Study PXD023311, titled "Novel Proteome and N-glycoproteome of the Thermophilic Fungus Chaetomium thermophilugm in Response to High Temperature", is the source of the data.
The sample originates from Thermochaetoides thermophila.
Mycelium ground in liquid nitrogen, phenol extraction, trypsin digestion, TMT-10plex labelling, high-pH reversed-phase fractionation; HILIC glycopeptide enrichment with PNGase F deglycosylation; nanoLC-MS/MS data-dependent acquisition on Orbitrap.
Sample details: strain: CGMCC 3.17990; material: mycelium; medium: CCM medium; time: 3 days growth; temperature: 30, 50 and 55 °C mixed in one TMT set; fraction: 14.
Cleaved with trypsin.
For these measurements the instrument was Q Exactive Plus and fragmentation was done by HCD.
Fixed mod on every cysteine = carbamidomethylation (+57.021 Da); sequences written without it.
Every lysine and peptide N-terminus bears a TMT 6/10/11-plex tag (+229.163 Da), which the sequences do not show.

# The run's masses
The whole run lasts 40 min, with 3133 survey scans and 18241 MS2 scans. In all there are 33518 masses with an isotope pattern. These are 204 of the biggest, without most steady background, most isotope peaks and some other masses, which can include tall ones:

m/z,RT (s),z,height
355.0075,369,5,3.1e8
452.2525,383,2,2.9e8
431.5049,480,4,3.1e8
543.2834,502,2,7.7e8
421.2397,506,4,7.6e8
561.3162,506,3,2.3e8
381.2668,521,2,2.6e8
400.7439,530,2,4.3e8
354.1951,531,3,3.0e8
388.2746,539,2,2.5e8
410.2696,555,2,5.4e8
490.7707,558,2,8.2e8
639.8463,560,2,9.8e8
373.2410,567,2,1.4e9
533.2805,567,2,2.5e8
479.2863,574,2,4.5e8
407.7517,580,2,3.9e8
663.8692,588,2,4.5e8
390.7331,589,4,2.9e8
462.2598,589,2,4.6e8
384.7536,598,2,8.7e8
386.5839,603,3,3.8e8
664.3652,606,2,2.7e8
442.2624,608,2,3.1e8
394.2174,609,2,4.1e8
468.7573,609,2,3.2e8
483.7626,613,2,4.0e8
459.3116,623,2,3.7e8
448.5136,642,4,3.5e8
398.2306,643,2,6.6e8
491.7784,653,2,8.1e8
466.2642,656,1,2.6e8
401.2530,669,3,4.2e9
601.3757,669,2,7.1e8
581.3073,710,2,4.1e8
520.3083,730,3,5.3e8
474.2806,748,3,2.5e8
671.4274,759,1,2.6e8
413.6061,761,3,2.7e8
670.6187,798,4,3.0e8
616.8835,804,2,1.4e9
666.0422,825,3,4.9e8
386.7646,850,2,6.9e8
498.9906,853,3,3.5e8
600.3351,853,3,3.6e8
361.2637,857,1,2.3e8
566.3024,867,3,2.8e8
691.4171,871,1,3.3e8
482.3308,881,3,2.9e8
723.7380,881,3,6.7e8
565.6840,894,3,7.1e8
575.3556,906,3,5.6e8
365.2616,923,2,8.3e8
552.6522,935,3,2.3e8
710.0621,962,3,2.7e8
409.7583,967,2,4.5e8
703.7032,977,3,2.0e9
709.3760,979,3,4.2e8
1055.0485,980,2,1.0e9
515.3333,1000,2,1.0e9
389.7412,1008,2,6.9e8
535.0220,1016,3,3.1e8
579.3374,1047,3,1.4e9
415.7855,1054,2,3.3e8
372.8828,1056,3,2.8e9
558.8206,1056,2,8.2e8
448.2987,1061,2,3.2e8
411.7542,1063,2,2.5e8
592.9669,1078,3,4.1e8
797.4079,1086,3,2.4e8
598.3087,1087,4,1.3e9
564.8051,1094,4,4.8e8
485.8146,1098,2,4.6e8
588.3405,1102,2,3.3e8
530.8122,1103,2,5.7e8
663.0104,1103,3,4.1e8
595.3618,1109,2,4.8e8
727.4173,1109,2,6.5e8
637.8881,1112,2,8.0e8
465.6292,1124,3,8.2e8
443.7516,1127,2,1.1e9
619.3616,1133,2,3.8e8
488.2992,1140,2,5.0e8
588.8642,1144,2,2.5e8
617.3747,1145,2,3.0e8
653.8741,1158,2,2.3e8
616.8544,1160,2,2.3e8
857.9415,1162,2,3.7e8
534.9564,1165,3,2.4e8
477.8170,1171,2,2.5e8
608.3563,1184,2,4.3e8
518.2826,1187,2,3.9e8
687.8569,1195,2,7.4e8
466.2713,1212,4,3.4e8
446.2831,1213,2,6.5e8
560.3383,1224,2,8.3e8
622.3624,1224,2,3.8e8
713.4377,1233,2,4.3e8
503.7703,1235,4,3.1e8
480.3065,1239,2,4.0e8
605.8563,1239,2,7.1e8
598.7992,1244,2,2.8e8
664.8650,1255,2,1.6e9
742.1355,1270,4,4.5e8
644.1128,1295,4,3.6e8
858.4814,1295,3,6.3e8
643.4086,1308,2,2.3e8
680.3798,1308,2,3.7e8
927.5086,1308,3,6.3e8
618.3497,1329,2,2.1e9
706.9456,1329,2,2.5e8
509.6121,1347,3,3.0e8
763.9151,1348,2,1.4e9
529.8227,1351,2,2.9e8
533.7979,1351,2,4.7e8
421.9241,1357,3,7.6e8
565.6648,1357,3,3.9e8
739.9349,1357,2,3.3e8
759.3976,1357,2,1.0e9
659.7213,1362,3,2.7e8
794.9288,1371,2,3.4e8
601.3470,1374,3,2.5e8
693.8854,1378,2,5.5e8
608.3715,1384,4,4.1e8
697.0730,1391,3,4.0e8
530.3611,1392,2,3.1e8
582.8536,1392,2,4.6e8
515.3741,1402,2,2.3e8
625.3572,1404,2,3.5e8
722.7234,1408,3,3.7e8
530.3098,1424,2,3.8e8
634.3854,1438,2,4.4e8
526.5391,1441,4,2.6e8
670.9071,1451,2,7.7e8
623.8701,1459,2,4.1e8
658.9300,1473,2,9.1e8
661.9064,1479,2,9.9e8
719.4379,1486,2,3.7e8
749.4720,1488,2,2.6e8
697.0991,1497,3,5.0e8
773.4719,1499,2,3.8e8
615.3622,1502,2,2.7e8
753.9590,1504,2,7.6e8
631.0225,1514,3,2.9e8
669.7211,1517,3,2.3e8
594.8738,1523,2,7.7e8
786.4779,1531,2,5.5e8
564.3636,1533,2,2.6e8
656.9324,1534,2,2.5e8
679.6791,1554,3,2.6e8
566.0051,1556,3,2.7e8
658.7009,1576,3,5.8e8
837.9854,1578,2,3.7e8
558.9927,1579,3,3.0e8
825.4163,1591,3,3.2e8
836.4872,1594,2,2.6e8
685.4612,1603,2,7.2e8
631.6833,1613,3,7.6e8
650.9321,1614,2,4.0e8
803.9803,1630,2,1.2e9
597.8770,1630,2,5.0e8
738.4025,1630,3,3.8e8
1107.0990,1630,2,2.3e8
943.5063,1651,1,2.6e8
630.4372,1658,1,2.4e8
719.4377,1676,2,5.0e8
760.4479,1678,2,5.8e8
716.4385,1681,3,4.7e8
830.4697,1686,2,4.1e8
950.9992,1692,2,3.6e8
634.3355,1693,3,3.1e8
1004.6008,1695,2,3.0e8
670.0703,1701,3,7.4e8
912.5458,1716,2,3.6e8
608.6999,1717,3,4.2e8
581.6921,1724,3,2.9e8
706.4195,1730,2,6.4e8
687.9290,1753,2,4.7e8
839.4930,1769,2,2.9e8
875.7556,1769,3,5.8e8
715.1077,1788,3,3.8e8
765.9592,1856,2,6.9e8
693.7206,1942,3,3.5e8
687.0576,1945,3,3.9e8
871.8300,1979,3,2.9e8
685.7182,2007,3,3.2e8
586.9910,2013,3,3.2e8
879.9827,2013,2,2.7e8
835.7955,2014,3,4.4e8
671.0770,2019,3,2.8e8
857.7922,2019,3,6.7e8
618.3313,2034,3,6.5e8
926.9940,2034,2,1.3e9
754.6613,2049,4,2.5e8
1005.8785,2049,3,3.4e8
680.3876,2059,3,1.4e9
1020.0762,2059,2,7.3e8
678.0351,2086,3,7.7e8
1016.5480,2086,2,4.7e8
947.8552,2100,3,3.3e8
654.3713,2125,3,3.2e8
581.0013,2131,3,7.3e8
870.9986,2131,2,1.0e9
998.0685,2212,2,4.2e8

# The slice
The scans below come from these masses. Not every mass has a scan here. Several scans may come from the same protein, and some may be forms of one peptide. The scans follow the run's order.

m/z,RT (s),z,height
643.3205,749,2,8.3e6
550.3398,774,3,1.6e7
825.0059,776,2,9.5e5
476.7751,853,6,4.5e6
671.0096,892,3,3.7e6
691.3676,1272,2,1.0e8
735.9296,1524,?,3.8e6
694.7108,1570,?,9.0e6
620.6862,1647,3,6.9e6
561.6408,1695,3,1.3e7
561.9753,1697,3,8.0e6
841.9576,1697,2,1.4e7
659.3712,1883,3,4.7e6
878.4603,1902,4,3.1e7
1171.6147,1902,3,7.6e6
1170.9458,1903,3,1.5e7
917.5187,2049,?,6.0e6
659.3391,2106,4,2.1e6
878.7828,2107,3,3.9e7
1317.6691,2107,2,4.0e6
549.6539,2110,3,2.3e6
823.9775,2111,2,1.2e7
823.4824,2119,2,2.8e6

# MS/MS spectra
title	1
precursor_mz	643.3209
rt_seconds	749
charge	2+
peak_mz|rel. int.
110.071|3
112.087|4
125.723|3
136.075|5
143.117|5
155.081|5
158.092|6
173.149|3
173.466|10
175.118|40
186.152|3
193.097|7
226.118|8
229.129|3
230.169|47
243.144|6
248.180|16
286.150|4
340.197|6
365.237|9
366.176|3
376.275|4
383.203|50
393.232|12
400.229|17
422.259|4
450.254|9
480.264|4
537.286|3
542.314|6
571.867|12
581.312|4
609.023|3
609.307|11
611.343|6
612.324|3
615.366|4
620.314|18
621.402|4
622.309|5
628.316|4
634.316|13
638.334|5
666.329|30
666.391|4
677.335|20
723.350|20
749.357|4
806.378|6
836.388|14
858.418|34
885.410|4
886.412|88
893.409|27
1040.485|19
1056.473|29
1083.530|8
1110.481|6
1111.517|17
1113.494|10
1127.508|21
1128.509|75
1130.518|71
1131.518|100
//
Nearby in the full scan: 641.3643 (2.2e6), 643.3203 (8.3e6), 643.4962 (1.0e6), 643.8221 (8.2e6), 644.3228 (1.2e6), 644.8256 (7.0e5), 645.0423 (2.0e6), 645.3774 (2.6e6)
Fragment matches: -
Call: unknown

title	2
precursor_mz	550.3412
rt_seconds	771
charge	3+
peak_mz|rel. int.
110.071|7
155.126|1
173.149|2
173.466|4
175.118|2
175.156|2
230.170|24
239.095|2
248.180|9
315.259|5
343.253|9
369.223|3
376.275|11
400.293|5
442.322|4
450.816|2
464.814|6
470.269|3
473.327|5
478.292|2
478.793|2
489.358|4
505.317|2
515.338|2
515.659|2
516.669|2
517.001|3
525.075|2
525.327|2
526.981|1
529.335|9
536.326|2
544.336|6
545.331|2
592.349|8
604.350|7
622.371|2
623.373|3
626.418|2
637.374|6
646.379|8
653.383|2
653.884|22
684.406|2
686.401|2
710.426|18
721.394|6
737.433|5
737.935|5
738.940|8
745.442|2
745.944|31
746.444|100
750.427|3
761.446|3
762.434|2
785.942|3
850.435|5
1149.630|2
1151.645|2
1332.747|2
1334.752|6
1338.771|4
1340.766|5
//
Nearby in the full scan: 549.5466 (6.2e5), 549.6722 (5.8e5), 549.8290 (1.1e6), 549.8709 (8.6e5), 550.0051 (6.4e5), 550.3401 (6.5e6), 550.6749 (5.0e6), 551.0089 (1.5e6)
Fragment matches:
376.275 y1 +K
505.317 y2 +E
592.349 y3 +S
721.394 y4 +E
850.435 y5 +E
604.350 y6++ +K
653.884 y7++ +V
343.253 b1 +I
442.322 b2 +V
400.293 b3++ +K
464.814 b4++ +E
529.335 b5++ +E
637.374 b7++ +SE
315.259 a1
544.336 precursor-H2O+++
230.170 cleaved tag
Call: IVKEESEK (firm, 99%)
Protein: Altered inheritance of mitochondria protein 41 (AIM41, G0S860, Chaetomium thermophilum)

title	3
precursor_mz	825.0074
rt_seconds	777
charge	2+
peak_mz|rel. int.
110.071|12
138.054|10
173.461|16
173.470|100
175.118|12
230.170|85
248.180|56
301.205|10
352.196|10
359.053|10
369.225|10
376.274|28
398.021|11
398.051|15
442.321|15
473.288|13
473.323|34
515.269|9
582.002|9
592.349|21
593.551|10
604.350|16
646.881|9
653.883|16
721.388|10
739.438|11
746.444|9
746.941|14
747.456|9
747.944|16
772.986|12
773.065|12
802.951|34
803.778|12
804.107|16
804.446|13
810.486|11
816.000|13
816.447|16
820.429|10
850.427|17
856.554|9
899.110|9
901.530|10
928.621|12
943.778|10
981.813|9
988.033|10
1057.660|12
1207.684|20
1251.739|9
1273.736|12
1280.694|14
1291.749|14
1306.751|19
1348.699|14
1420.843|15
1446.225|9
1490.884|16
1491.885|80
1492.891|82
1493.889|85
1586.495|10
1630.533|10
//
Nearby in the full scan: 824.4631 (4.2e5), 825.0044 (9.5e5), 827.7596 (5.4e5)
The same neutral mass as scan 2, in a different charge state and at about the same time. Shared peaks include scan 2's b2, y1, y3, y4, y5, y6++ and y7++.
Fragment matches:
376.274 y1 +K
592.349 y3 +SE
721.388 y4 +E
850.427 y5 +E
1207.684 y6 +K
604.350 y6++
1306.751 y7 +V
653.883 y7++
442.321 b2 +IV
928.621 b4 +KE
1057.660 b5 +E
1273.736 b7 +SE
352.196 y4-H2O++
816.000 precursor-H2O++
230.170 cleaved tag
Call: IVKEESEK (firm, 99%)
Protein: Altered inheritance of mitochondria protein 41 (AIM41, G0S860, Chaetomium thermophilum)

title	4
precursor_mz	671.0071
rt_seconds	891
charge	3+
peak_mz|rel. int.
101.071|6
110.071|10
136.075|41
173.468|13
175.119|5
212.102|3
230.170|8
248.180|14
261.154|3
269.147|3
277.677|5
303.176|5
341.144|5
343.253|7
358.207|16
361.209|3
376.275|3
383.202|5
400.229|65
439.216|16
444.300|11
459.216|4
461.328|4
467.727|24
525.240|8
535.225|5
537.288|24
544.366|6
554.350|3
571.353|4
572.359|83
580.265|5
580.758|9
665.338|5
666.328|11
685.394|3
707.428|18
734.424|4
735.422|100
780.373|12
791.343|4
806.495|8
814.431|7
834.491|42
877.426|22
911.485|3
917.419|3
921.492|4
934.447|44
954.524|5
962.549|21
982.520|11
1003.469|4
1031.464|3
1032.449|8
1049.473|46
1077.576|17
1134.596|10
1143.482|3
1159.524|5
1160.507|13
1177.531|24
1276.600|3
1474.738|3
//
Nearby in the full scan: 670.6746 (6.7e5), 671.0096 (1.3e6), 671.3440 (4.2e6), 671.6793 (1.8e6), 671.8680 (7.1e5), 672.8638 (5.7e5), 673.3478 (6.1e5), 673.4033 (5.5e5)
Fragment matches:
175.119 y1 +R
303.176 y3 +GA
400.229 y4 +P
537.288 y5 +H
269.147 y5++
666.328 y6 +E
780.373 y7 +N
877.426 y8 +P
439.216 y8++
934.447 y9 +G
467.727 y9++
1049.473 y10 +N[Deamidated]
525.240 y10++
1177.531 y11 +Q
1276.600 y12 +V
343.253 b1 +L
444.300 b2 +T
572.359 b3 +Q
735.422 b4 +Y
834.491 b5 +V
962.549 b6 +Q
1077.576 b7 +N[Deamidated]
1134.596 b8 +G
1474.738 b11 +PNE
383.202 y4-NH3
917.419 y9-NH3
459.216 y9-NH3++
1031.464 y10-H2O
1032.449 y10-NH3
1159.524 y11-H2O
1160.507 y11-NH3
580.265 y11-H2O++
580.758 y11-NH3++
554.350 b3-H2O
544.366 a3
707.428 a4
806.495 a5
665.338 precursor-NH3+++
212.102 internal PN
341.144 internal PNE
101.071 imm Q
110.071 imm H
136.075 imm Y
230.170 cleaved tag
Call: LTQYVQN[Deamidated]GPNEHPGAR (firm, 99%)
Protein: DNA-directed RNA polymerase subunit (CTHT_0058480, G0SCU7, Chaetomium thermophilum)

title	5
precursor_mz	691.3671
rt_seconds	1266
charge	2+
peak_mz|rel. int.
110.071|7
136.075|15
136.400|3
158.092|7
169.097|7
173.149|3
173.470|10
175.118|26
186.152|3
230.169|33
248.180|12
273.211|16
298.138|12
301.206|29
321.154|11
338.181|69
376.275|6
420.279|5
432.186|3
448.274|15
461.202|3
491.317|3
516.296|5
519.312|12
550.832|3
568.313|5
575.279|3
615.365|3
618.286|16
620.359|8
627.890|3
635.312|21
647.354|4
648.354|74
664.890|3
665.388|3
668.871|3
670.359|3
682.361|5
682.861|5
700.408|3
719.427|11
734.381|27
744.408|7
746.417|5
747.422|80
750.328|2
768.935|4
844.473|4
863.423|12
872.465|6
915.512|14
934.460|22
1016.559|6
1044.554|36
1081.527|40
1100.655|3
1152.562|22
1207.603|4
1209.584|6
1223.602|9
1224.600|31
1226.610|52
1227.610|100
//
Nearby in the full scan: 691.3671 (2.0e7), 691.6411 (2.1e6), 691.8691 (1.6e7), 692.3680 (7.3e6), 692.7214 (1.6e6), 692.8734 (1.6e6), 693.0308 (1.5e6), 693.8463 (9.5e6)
Fragment matches:
175.118 y1 +R
338.181 y2 +Y
635.312 y5 +PAE
734.381 y6 +V
863.423 y7 +E
934.460 y8 +A
1081.527 y9 +F
301.206 b1 +A
448.274 b2 +F
519.312 b3 +A
648.354 b4 +E
747.422 b5 +V
844.473 b6 +P
915.512 b7 +A
1044.554 b8 +E
158.092 y1-NH3
321.154 y2-NH3
618.286 y5-NH3
273.211 a1
420.279 a2
491.317 a3
620.359 a4
719.427 a5
1016.559 a8
682.361 precursor-H2O++
169.097 internal PA
298.138 internal PAE
461.202 internal PAEY
136.075 imm Y
230.169 cleaved tag
682.861 precursor-H2O++ isotope
Call: AFAEVPAEYR (firm, 99%)
Protein: Hydroxymethylglutaryl-CoA synthase (CTHT_0043740, G0S8X1, Chaetomium thermophilum)

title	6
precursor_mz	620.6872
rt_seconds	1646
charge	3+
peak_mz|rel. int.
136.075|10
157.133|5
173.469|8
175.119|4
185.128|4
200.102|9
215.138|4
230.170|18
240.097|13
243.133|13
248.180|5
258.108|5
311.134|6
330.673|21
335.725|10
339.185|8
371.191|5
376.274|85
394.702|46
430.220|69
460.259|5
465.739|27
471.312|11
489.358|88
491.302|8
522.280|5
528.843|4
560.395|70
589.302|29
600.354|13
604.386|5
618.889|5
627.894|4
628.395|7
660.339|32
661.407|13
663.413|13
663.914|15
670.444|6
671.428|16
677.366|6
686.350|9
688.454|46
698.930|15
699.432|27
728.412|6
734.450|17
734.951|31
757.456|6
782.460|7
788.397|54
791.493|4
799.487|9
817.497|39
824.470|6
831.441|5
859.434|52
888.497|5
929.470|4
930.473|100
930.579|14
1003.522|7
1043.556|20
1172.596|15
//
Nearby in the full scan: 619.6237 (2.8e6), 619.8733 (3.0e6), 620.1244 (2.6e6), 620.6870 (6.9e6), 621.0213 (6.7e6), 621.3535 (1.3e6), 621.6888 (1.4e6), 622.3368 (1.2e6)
Fragment matches:
376.274 y1 +K
489.358 y2 +L
560.395 y3 +A
688.454 y4 +Q
817.497 y5 +E
930.579 y6 +L
460.259 b2 +TE
589.302 b3 +E
660.339 b4 +A
788.397 b5 +Q
859.434 b6 +A
930.473 b7 +A
1043.556 b8 +L
1172.596 b9 +E
670.444 y4-H2O
671.428 y4-NH3
799.487 y5-H2O
831.441 a6
157.133 internal AL-CO
185.128 internal AL
200.102 internal AQ
215.138 internal LE-CO
240.097 internal EQ-H2O
243.133 internal LE
258.108 internal EQ
371.191 internal LEQ
230.170 cleaved tag
Call: TEEAQAALEQALK (firm, 99%)
Protein: Coatomer subunit epsilon (CTHT_0052450, G0SDN9, Chaetomium thermophilum)

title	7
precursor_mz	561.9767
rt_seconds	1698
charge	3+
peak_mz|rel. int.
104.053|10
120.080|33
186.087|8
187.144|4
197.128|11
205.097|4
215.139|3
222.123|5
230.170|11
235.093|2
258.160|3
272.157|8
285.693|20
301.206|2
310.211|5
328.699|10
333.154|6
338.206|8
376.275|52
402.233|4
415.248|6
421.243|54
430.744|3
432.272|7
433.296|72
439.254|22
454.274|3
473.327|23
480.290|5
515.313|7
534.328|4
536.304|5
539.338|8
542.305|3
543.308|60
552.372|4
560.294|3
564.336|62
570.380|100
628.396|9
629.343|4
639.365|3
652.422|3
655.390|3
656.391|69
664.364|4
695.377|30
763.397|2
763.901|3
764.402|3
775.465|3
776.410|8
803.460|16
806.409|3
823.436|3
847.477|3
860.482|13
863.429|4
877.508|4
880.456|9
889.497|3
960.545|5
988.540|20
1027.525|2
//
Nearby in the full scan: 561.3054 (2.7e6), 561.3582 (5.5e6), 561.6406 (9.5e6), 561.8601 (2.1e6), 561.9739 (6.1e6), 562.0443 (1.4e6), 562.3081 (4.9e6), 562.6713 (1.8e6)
Fragment matches:
376.275 y1 +K
433.296 y2 +G
564.336 y3 +M
695.377 y4 +M
823.436 y5 +Q
880.456 y6 +G
1027.525 y7 +F
301.206 b1 +A
415.248 b2 +N
543.308 b3 +Q
656.391 b4 +L
803.460 b5 +F
860.482 b6 +G
988.540 b7 +Q
806.409 y5-NH3
863.429 y6-NH3
639.365 b4-NH3
515.313 a3
628.396 a4
775.465 a5
960.545 a7
186.087 internal GQ
205.097 internal FG
333.154 internal FGQ
104.053 imm M
120.080 imm F
230.170 cleaved tag
Call: ANQLFGQMMGK via the M+1 peak (firm, 99%)
Protein: Altered inheritance of mitochondria protein 41 (AIM41, G0S860, Chaetomium thermophilum)

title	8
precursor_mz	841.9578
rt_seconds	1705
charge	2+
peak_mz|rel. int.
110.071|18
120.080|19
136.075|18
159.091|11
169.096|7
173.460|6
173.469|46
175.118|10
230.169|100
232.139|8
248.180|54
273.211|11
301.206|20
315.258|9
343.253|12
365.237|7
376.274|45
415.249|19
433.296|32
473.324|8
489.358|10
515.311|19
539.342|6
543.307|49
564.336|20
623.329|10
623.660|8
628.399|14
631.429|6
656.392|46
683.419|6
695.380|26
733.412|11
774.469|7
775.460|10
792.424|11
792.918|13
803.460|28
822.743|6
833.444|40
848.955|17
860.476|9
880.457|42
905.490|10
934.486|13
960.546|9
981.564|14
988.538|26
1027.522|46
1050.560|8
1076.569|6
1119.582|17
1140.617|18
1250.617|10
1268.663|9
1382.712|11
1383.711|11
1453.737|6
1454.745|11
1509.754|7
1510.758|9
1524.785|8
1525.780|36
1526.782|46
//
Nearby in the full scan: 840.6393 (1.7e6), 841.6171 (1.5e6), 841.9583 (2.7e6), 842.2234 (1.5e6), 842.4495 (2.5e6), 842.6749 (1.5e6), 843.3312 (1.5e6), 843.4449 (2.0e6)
Fragment matches:
376.274 y1 +K
433.296 y2 +G
564.336 y3 +M
695.380 y4 +M
880.457 y6 +GQ
1027.522 y7 +F
1140.617 y8 +L
1268.663 y9 +Q
1382.712 y10 +N
301.206 b1 +A
415.249 b2 +N
543.307 b3 +Q
656.392 b4 +L
803.460 b5 +F
860.476 b6 +G
988.538 b7 +Q
1119.582 b8 +M
1250.617 b9 +M
273.211 a1
515.311 a3
628.399 a4
775.460 a5
960.546 a7
833.444 precursor-NH3++
120.080 imm F
230.169 cleaved tag
1383.711 y10 isotope
Call: ANQLFGQMMGK (firm, 99%)
Protein: Altered inheritance of mitochondria protein 41 (AIM41, G0S860, Chaetomium thermophilum)

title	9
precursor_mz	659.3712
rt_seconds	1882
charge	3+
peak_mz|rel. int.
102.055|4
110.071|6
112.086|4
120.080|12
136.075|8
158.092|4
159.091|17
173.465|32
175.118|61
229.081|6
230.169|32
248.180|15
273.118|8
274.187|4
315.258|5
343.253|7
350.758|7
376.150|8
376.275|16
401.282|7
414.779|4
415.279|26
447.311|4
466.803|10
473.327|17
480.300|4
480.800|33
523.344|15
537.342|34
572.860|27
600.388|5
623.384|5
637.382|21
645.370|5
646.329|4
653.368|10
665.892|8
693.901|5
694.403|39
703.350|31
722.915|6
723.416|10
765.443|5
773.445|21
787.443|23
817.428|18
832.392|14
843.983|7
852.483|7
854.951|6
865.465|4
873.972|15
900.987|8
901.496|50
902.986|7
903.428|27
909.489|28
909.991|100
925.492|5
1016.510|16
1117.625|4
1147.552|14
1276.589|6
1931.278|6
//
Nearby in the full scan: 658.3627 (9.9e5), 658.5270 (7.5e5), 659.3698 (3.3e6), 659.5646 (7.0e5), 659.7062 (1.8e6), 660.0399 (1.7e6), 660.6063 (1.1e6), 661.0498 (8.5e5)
Fragment matches:
175.118 y1 +R
646.329 y5
703.350 y6 +G
832.392 y7 +E
903.428 y8 +A
1016.510 y9 +L
1147.552 y10 +M
1276.589 y11 +E
817.428 y12++ +K
343.253 b1 +L
350.758 b2++ +K
415.279 b3++ +E
480.800 b4++ +M
537.342 b5++ +L
572.860 b6++ +A
637.382 b7++ +E
665.892 b8++ +G
694.403 b9++ +G
787.443 b10++ +W
843.983 b11++ +L
901.496 b12++ +D
158.092 y1-NH3
273.118 y2-NH3
315.258 a1
653.368 precursor-H2O+++
102.055 imm E
112.086 imm R-NH3
159.091 imm W
230.169 cleaved tag
Call: LKEMLAEGGWLDR (firm, 99%)
Protein: Uncharacterized protein (CTHT_0000170, G0RXS0, Chaetomium thermophilum)

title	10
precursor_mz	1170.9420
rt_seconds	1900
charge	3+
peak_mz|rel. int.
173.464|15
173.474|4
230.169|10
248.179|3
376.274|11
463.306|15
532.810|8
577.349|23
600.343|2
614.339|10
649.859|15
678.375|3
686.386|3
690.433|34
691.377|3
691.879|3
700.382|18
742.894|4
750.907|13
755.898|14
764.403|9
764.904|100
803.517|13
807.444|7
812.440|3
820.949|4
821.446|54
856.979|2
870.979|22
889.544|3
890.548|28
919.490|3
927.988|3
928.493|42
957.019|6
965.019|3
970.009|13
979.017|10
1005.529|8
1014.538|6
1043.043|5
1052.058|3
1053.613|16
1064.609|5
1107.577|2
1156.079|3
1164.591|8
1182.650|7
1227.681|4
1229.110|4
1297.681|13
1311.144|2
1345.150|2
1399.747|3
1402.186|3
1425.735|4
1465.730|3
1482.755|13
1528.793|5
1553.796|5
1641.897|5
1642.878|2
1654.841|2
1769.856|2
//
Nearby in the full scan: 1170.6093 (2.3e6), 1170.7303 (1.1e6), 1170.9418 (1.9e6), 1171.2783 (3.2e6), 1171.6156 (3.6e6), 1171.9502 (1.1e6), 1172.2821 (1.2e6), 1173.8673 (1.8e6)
Fragment matches:
376.274 y1 +K
463.306 y2 +S
577.349 y3 +N
690.433 y4 +L
803.517 y5 +I
890.548 y6 +S
1053.613 y7 +Y
1182.650 y8 +E
1297.681 y9 +D
1425.735 y10 +Q
1482.755 y11 +G
1553.796 y12 +A
1654.841 y13 +T
1769.856 y14 +D
1064.609 b5
532.810 b5++
1227.681 b6 +Y
614.339 b6++
649.859 b7++ +A
1399.747 b8 +T
700.382 b8++
1528.793 b9 +E
764.904 b9++
1641.897 b10 +I
821.446 b10++
870.979 b11++ +V
928.493 b12++ +D
979.017 b13++ +T
1014.538 b14++ +A
1043.043 b15++ +G
1164.591 b17++ +QD
1229.110 b18++ +E
1465.730 y11-NH3
691.377 b8-H2O++
755.898 b9-H2O++
812.440 b10-H2O++
919.490 b12-H2O++
970.009 b13-H2O++
1005.529 b14-H2O++
1156.079 b17-NH3++
1345.150 b20-H2O++
1402.186 b21-NH3++
230.169 cleaved tag
691.879 b8-H2O++ isotope
Call: YKGQEYATEIVDTAGQDEYSILNSK via the M+1 peak (firm, 98%)
Protein: Putative GTP-binding protein (CTHT_0028020, G0S7G1, Chaetomium thermophilum)

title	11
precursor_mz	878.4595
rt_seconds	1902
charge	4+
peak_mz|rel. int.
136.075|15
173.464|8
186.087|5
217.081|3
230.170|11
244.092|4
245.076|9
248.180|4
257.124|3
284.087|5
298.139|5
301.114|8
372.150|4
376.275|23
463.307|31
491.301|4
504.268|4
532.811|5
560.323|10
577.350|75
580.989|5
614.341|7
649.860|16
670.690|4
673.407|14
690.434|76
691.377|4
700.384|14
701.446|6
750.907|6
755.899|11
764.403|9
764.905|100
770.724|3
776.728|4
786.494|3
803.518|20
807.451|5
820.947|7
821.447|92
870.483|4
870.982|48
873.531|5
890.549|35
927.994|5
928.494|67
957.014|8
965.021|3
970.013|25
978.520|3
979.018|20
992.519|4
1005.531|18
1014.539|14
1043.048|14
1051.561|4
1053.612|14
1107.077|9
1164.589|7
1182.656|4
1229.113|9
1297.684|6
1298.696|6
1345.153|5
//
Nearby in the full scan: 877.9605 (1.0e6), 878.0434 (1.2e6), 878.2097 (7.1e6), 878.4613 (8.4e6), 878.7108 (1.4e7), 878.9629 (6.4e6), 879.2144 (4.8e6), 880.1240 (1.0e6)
Fragment matches:
376.275 y1 +K
463.307 y2 +S
577.350 y3 +N
690.434 y4 +L
803.518 y5 +I
890.549 y6 +S
1053.612 y7 +Y
1182.656 y8 +E
1297.684 y9 +D
532.811 b5++
614.341 b6++ +Y
649.860 b7++ +A
700.384 b8++ +T
764.905 b9++ +E
821.447 b10++ +I
870.982 b11++ +V
928.494 b12++ +D
979.018 b13++ +T
1014.539 b14++ +A
1043.048 b15++ +G
1107.077 b16++ +Q
1164.589 b17++ +D
1229.113 b18++ +E
560.323 y3-NH3
673.407 y4-NH3
786.494 y5-NH3
873.531 y6-NH3
691.377 b8-H2O++
755.899 b9-H2O++
970.013 b13-H2O++
1005.531 b14-H2O++
1345.153 b20-H2O++
186.087 internal GQ
217.081 internal DT
244.092 internal QD
245.076 internal DE
257.124 internal AGQ
301.114 internal GQD
372.150 internal AGQD
136.075 imm Y
230.170 cleaved tag
1298.696 y9 isotope
Call: YKGQEYATEIVDTAGQDEYSILNSK via the M+1 peak (firm, 99%)
Protein: Putative GTP-binding protein (CTHT_0028020, G0S7G1, Chaetomium thermophilum)

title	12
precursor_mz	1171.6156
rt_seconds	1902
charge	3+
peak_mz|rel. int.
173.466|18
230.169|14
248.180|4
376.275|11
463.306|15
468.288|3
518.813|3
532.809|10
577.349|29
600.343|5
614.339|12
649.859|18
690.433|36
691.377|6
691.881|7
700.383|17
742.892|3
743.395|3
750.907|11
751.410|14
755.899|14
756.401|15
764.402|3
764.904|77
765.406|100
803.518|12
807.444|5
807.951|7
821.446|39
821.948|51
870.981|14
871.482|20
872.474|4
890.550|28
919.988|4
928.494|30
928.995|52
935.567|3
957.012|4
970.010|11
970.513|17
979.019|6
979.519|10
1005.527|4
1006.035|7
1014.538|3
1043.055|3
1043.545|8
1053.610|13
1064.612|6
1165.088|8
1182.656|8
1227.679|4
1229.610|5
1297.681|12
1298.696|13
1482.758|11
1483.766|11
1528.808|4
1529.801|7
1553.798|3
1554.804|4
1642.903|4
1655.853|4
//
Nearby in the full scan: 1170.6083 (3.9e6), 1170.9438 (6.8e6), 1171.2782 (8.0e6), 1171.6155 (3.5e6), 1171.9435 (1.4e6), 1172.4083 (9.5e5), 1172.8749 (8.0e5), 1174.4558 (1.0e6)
Fragment matches:
376.275 y1 +K
463.306 y2 +S
577.349 y3 +N
690.433 y4 +L
803.518 y5 +I
890.550 y6 +S
1053.610 y7 +Y
1182.656 y8 +E
1297.681 y9 +D
1482.758 y11 +GQ
1553.798 y12 +A
935.567 b4
468.288 b4++
1064.612 b5 +E
532.809 b5++
1227.679 b6 +Y
614.339 b6++
649.859 b7++ +A
700.383 b8++ +T
1528.808 b9 +E
764.904 b9++
821.446 b10++ +I
870.981 b11++ +V
928.494 b12++ +D
979.019 b13++ +T
1014.538 b14++ +A
1043.055 b15++ +G
691.377 b8-H2O++
755.899 b9-H2O++
919.988 b12-NH3++
970.010 b13-H2O++
1005.527 b14-H2O++
230.169 cleaved tag
691.881 b8-H2O++ isotope
756.401 b9-H2O++ isotope
765.406 b9++ isotope
821.948 b10++ isotope
871.482 b11++ isotope
928.995 b12++ isotope
970.513 b13-H2O++ isotope
979.519 b13++ isotope
1006.035 b14-H2O++ isotope
1483.766 y11 isotope
1529.801 b9 isotope
1554.804 y12 isotope
Call: YKGQEYATEIVDTAGQDEYSILNSK via the M+3 peak (firm, 98%)
Protein: Putative GTP-binding protein (CTHT_0028020, G0S7G1, Chaetomium thermophilum)

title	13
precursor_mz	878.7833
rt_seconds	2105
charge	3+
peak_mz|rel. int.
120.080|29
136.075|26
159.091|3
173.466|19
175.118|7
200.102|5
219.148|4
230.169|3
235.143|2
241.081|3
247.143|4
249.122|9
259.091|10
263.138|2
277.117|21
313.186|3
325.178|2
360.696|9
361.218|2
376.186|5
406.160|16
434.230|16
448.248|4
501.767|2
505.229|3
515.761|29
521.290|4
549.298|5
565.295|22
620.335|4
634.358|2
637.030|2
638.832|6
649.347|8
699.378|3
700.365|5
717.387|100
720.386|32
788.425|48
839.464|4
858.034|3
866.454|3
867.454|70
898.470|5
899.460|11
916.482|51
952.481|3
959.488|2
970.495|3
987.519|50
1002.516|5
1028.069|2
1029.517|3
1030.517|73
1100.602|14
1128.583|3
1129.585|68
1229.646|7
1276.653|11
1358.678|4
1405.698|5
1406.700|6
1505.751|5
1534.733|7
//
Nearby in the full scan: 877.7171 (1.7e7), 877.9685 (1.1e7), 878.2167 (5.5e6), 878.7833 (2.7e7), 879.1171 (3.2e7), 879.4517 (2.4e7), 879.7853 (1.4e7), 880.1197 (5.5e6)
Fragment matches:
175.118 y1 +R
361.218 y3 +SV
448.248 y4 +S
549.298 y5 +T
620.335 y6 +A
717.387 y7 +P
788.425 y8 +A
916.482 y9 +Q
987.519 y10 +A
1100.602 y11 +L
1229.646 y12 +E
1358.678 y13 +E
1505.751 y14 +F
521.290 b2 +YQ
649.347 b3 +Q
720.386 b4 +A
867.454 b5 +F
1030.517 b6 +Y
1129.585 b7 +V
1276.653 b8 +F
1405.698 b9 +E
1534.733 b10 +E
699.378 y7-H2O
700.365 y7-NH3
898.470 y9-H2O
899.460 y9-NH3
970.495 y10-NH3
839.464 a5
1002.516 a6
200.102 internal QA
219.148 internal VF-CO
235.143 internal YV-CO
241.081 internal EE-H2O
247.143 internal VF
249.122 internal FE-CO
259.091 internal EE
263.138 internal YV
277.117 internal FE
313.186 internal LAQ
376.186 internal VFE
406.160 internal FEE
505.229 internal VFEE
120.080 imm F
136.075 imm Y
230.169 cleaved tag
1406.700 b9 isotope
Call: YQQAFYVFEELAQAPATSSVR (firm, 99%)
Protein: Coatomer subunit epsilon (CTHT_0052450, G0SDN9, Chaetomium thermophilum)

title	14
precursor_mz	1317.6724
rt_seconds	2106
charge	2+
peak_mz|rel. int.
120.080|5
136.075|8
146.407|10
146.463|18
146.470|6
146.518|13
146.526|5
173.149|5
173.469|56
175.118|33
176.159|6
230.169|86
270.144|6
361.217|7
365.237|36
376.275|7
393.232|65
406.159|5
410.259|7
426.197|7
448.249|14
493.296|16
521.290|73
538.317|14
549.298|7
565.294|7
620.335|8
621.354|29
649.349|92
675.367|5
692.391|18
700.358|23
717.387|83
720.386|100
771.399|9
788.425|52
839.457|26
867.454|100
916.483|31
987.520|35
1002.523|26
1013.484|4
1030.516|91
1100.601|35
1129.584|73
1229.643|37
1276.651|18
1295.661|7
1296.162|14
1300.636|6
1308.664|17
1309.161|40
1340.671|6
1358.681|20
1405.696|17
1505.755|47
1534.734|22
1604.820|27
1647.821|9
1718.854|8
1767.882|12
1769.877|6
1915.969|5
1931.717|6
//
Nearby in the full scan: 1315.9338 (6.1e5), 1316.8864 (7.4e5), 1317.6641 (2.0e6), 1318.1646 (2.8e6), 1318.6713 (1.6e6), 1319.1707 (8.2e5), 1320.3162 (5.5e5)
The same neutral mass as scan 13, at another charge and at about the same time. The peaks in common include that scan's y7, y8, y9, y10, y11, y12, y13 and y14.
Fragment matches:
175.118 y1 +R
361.217 y3 +SV
448.249 y4 +S
549.298 y5 +T
620.335 y6 +A
717.387 y7 +P
788.425 y8 +A
916.483 y9 +Q
987.520 y10 +A
1100.601 y11 +L
1229.643 y12 +E
1358.681 y13 +E
1505.755 y14 +F
1604.820 y15 +V
1767.882 y16 +Y
393.232 b1 +Y
521.290 b2 +Q
649.349 b3 +Q
720.386 b4 +A
867.454 b5 +F
1030.516 b6 +Y
1129.584 b7 +V
1276.651 b8 +F
1405.696 b9 +E
1534.734 b10 +E
1647.821 b11 +L
1718.854 b12 +A
700.358 y7-NH3
771.399 y8-NH3
1340.671 y13-H2O
1013.484 b6-NH3
365.237 a1
493.296 a2
621.354 a3
692.391 a4
839.457 a5
1002.523 a6
1308.664 precursor-H2O++
1309.161 precursor-NH3++
270.144 internal PAT
406.159 internal FEE
120.080 imm F
136.075 imm Y
230.169 cleaved tag
Call: YQQAFYVFEELAQAPATSSVR (firm, 99%)
Protein: Coatomer subunit epsilon (CTHT_0052450, G0SDN9, Chaetomium thermophilum)

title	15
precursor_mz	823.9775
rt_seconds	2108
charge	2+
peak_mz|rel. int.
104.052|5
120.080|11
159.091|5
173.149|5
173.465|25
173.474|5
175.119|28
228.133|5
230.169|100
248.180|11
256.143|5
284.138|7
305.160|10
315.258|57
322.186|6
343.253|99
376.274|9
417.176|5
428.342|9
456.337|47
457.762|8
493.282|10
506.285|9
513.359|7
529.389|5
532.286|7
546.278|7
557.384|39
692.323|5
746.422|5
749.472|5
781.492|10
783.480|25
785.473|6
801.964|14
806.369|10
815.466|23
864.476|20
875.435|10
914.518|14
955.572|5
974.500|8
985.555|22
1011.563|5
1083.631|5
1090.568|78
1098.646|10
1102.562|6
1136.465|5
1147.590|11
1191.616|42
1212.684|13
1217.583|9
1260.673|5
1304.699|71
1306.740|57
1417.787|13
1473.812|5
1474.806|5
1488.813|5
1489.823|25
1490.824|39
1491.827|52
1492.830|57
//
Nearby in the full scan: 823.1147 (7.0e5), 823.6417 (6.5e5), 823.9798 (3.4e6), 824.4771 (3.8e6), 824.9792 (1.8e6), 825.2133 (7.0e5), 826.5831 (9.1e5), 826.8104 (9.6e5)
Fragment matches:
175.119 y1 +R
322.186 y2 +F
864.476 y7
1090.568 y9 +PE
1191.616 y10 +T
1304.699 y11 +I
343.253 b1 +I
456.337 b2 +I
557.384 b3 +T
783.480 b5 +PE
914.518 b6 +M
985.555 b7 +A
1098.646 b8 +L
1212.684 b9 +N
305.160 y2-NH3
532.286 y4-NH3
315.258 a1
428.342 a2
529.389 a3
815.466 precursor-NH3++
228.133 internal LN
104.052 imm M
120.080 imm F
230.169 cleaved tag
Call: IITPEMALNIFR (firm, 99%)
Protein: DNA-directed RNA polymerase subunit (CTHT_0058480, G0SCU7, Chaetomium thermophilum)

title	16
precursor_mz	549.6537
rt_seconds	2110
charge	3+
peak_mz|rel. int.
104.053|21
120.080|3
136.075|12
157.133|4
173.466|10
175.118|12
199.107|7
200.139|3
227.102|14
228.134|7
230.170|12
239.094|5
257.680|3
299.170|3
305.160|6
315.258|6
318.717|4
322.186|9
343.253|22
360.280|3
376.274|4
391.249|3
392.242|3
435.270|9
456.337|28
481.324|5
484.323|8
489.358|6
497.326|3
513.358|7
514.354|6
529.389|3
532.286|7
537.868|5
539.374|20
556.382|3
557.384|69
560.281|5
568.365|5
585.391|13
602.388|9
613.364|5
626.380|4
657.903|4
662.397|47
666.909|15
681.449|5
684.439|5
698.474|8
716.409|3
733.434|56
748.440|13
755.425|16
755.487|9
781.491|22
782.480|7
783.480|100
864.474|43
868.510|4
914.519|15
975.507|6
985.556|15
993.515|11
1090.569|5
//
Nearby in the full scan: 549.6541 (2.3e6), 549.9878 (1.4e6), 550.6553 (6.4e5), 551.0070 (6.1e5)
The same neutral mass as scan 15, in a different charge state and at about the same time. Recurring here: scan 15's b3, b5, b6, b7, y1, y2, y7 and y9.
Fragment matches:
175.118 y1 +R
322.186 y2 +F
435.270 y3 +I
662.397 y5 +LN
733.434 y6 +A
864.474 y7 +M
993.515 y8 +E
1090.569 y9 +P
343.253 b1 +I
456.337 b2 +I
557.384 b3 +T
783.480 b5 +PE
914.519 b6 +M
985.556 b7 +A
305.160 y2-NH3
532.286 y4-NH3
716.409 y6-NH3
975.507 y8-H2O
539.374 b3-H2O
315.258 a1
529.389 a3
755.487 a5
199.107 internal TP
200.139 internal LN-CO
227.102 internal PE
228.134 internal LN
299.170 internal ALN
104.053 imm M
120.080 imm F
230.170 cleaved tag
Call: IITPEMALNIFR (firm, 99%)
Protein: DNA-directed RNA polymerase subunit (CTHT_0058480, G0SCU7, Chaetomium thermophilum)

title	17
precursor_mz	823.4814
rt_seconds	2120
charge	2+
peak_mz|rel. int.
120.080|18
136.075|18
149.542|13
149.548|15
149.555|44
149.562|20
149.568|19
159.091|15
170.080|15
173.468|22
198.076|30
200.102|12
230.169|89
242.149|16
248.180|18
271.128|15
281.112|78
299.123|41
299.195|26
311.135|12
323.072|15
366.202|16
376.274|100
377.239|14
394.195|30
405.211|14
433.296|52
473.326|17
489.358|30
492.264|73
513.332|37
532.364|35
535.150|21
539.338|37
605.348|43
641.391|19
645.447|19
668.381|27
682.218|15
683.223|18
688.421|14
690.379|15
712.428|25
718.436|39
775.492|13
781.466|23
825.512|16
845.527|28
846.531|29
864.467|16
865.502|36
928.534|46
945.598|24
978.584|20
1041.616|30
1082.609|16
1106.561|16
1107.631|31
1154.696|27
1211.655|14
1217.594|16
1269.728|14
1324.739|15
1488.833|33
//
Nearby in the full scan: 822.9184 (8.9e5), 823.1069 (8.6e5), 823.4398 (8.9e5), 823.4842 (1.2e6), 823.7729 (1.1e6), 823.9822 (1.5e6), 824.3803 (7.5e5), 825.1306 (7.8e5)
Fragment matches:
376.274 y1 +K
539.338 y2 +Y
668.381 y3 +E
781.466 y4 +L
928.534 y5 +F
1041.616 y6 +I
1154.696 y7 +I
1269.728 y8 +D
377.239 b1 +F
492.264 b2 +D
605.348 b3 +I
718.436 b4 +I
865.502 b5 +F
978.584 b6 +L
1107.631 b7 +E
120.080 imm F
136.075 imm Y
230.169 cleaved tag
Call: FDIIFLEYK (firm, 99%)
Protein: non-specific serine/threonine protein kinase (CTHT_0003620, G0RZN7, Chaetomium thermophilum)

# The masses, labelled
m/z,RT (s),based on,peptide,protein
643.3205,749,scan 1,unknown,-
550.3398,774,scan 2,IVKEESEK,AIM41
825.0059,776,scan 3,IVKEESEK,AIM41
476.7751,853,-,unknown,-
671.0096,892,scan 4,LTQYVQN[Deamidated]GPNEHPGAR,DNA-directed RNA polymerase subunit (G0SCU7)
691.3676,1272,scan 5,AFAEVPAEYR,Hydroxymethylglutaryl-CoA synthase (G0S8X1)
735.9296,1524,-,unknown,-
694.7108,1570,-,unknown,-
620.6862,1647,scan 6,TEEAQAALEQALK,Coatomer subunit epsilon (G0SDN9)
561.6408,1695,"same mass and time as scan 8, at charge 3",ANQLFGQMMGK,AIM41
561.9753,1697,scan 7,ANQLFGQMMGK via the M+1 peak,AIM41
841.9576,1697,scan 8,ANQLFGQMMGK,AIM41
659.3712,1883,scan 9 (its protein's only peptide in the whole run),LKEMLAEGGWLDR,Uncharacterized protein (G0RXS0) (rests on one peptide)
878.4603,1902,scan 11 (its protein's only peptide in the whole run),YKGQEYATEIVDTAGQDEYSILNSK via the M+1 peak,Putative GTP-binding protein (G0S7G1) (rests on one peptide)
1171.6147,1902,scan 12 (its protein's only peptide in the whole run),YKGQEYATEIVDTAGQDEYSILNSK via the M+3 peak,Putative GTP-binding protein (G0S7G1) (rests on one peptide)
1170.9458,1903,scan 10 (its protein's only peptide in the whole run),YKGQEYATEIVDTAGQDEYSILNSK via the M+1 peak,Putative GTP-binding protein (G0S7G1) (rests on one peptide)
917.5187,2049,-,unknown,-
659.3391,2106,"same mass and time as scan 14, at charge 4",YQQAFYVFEELAQAPATSSVR,Coatomer subunit epsilon (G0SDN9)
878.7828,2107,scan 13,YQQAFYVFEELAQAPATSSVR,Coatomer subunit epsilon (G0SDN9)
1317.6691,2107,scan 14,YQQAFYVFEELAQAPATSSVR,Coatomer subunit epsilon (G0SDN9)
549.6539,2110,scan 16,IITPEMALNIFR,DNA-directed RNA polymerase subunit (G0SCU7)
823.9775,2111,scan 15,IITPEMALNIFR,DNA-directed RNA polymerase subunit (G0SCU7)
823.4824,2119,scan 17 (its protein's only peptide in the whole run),FDIIFLEYK,non-specific serine/threonine protein kinase (G0RZN7) (rests on one peptide)

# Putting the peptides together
- Scans 2, 3, 7 and 8: 2 peptides of Altered inheritance of mitochondria protein 41 (AIM41, G0S860, Chaetomium thermophilum). These scans cover residues 166-176 and 265-272 of its 347 residues.
- Scans 4, 15 and 16: 2 peptides of DNA-directed RNA polymerase subunit (CTHT_0058480, G0SCU7, Chaetomium thermophilum). These scans cover residues 213-224 and 403-418 of its 1756 residues.
- Scans 6, 13 and 14: 2 peptides of Coatomer subunit epsilon (CTHT_0052450, G0SDN9, Chaetomium thermophilum). These scans cover residues 185-205 and 220-232 of its 296 residues.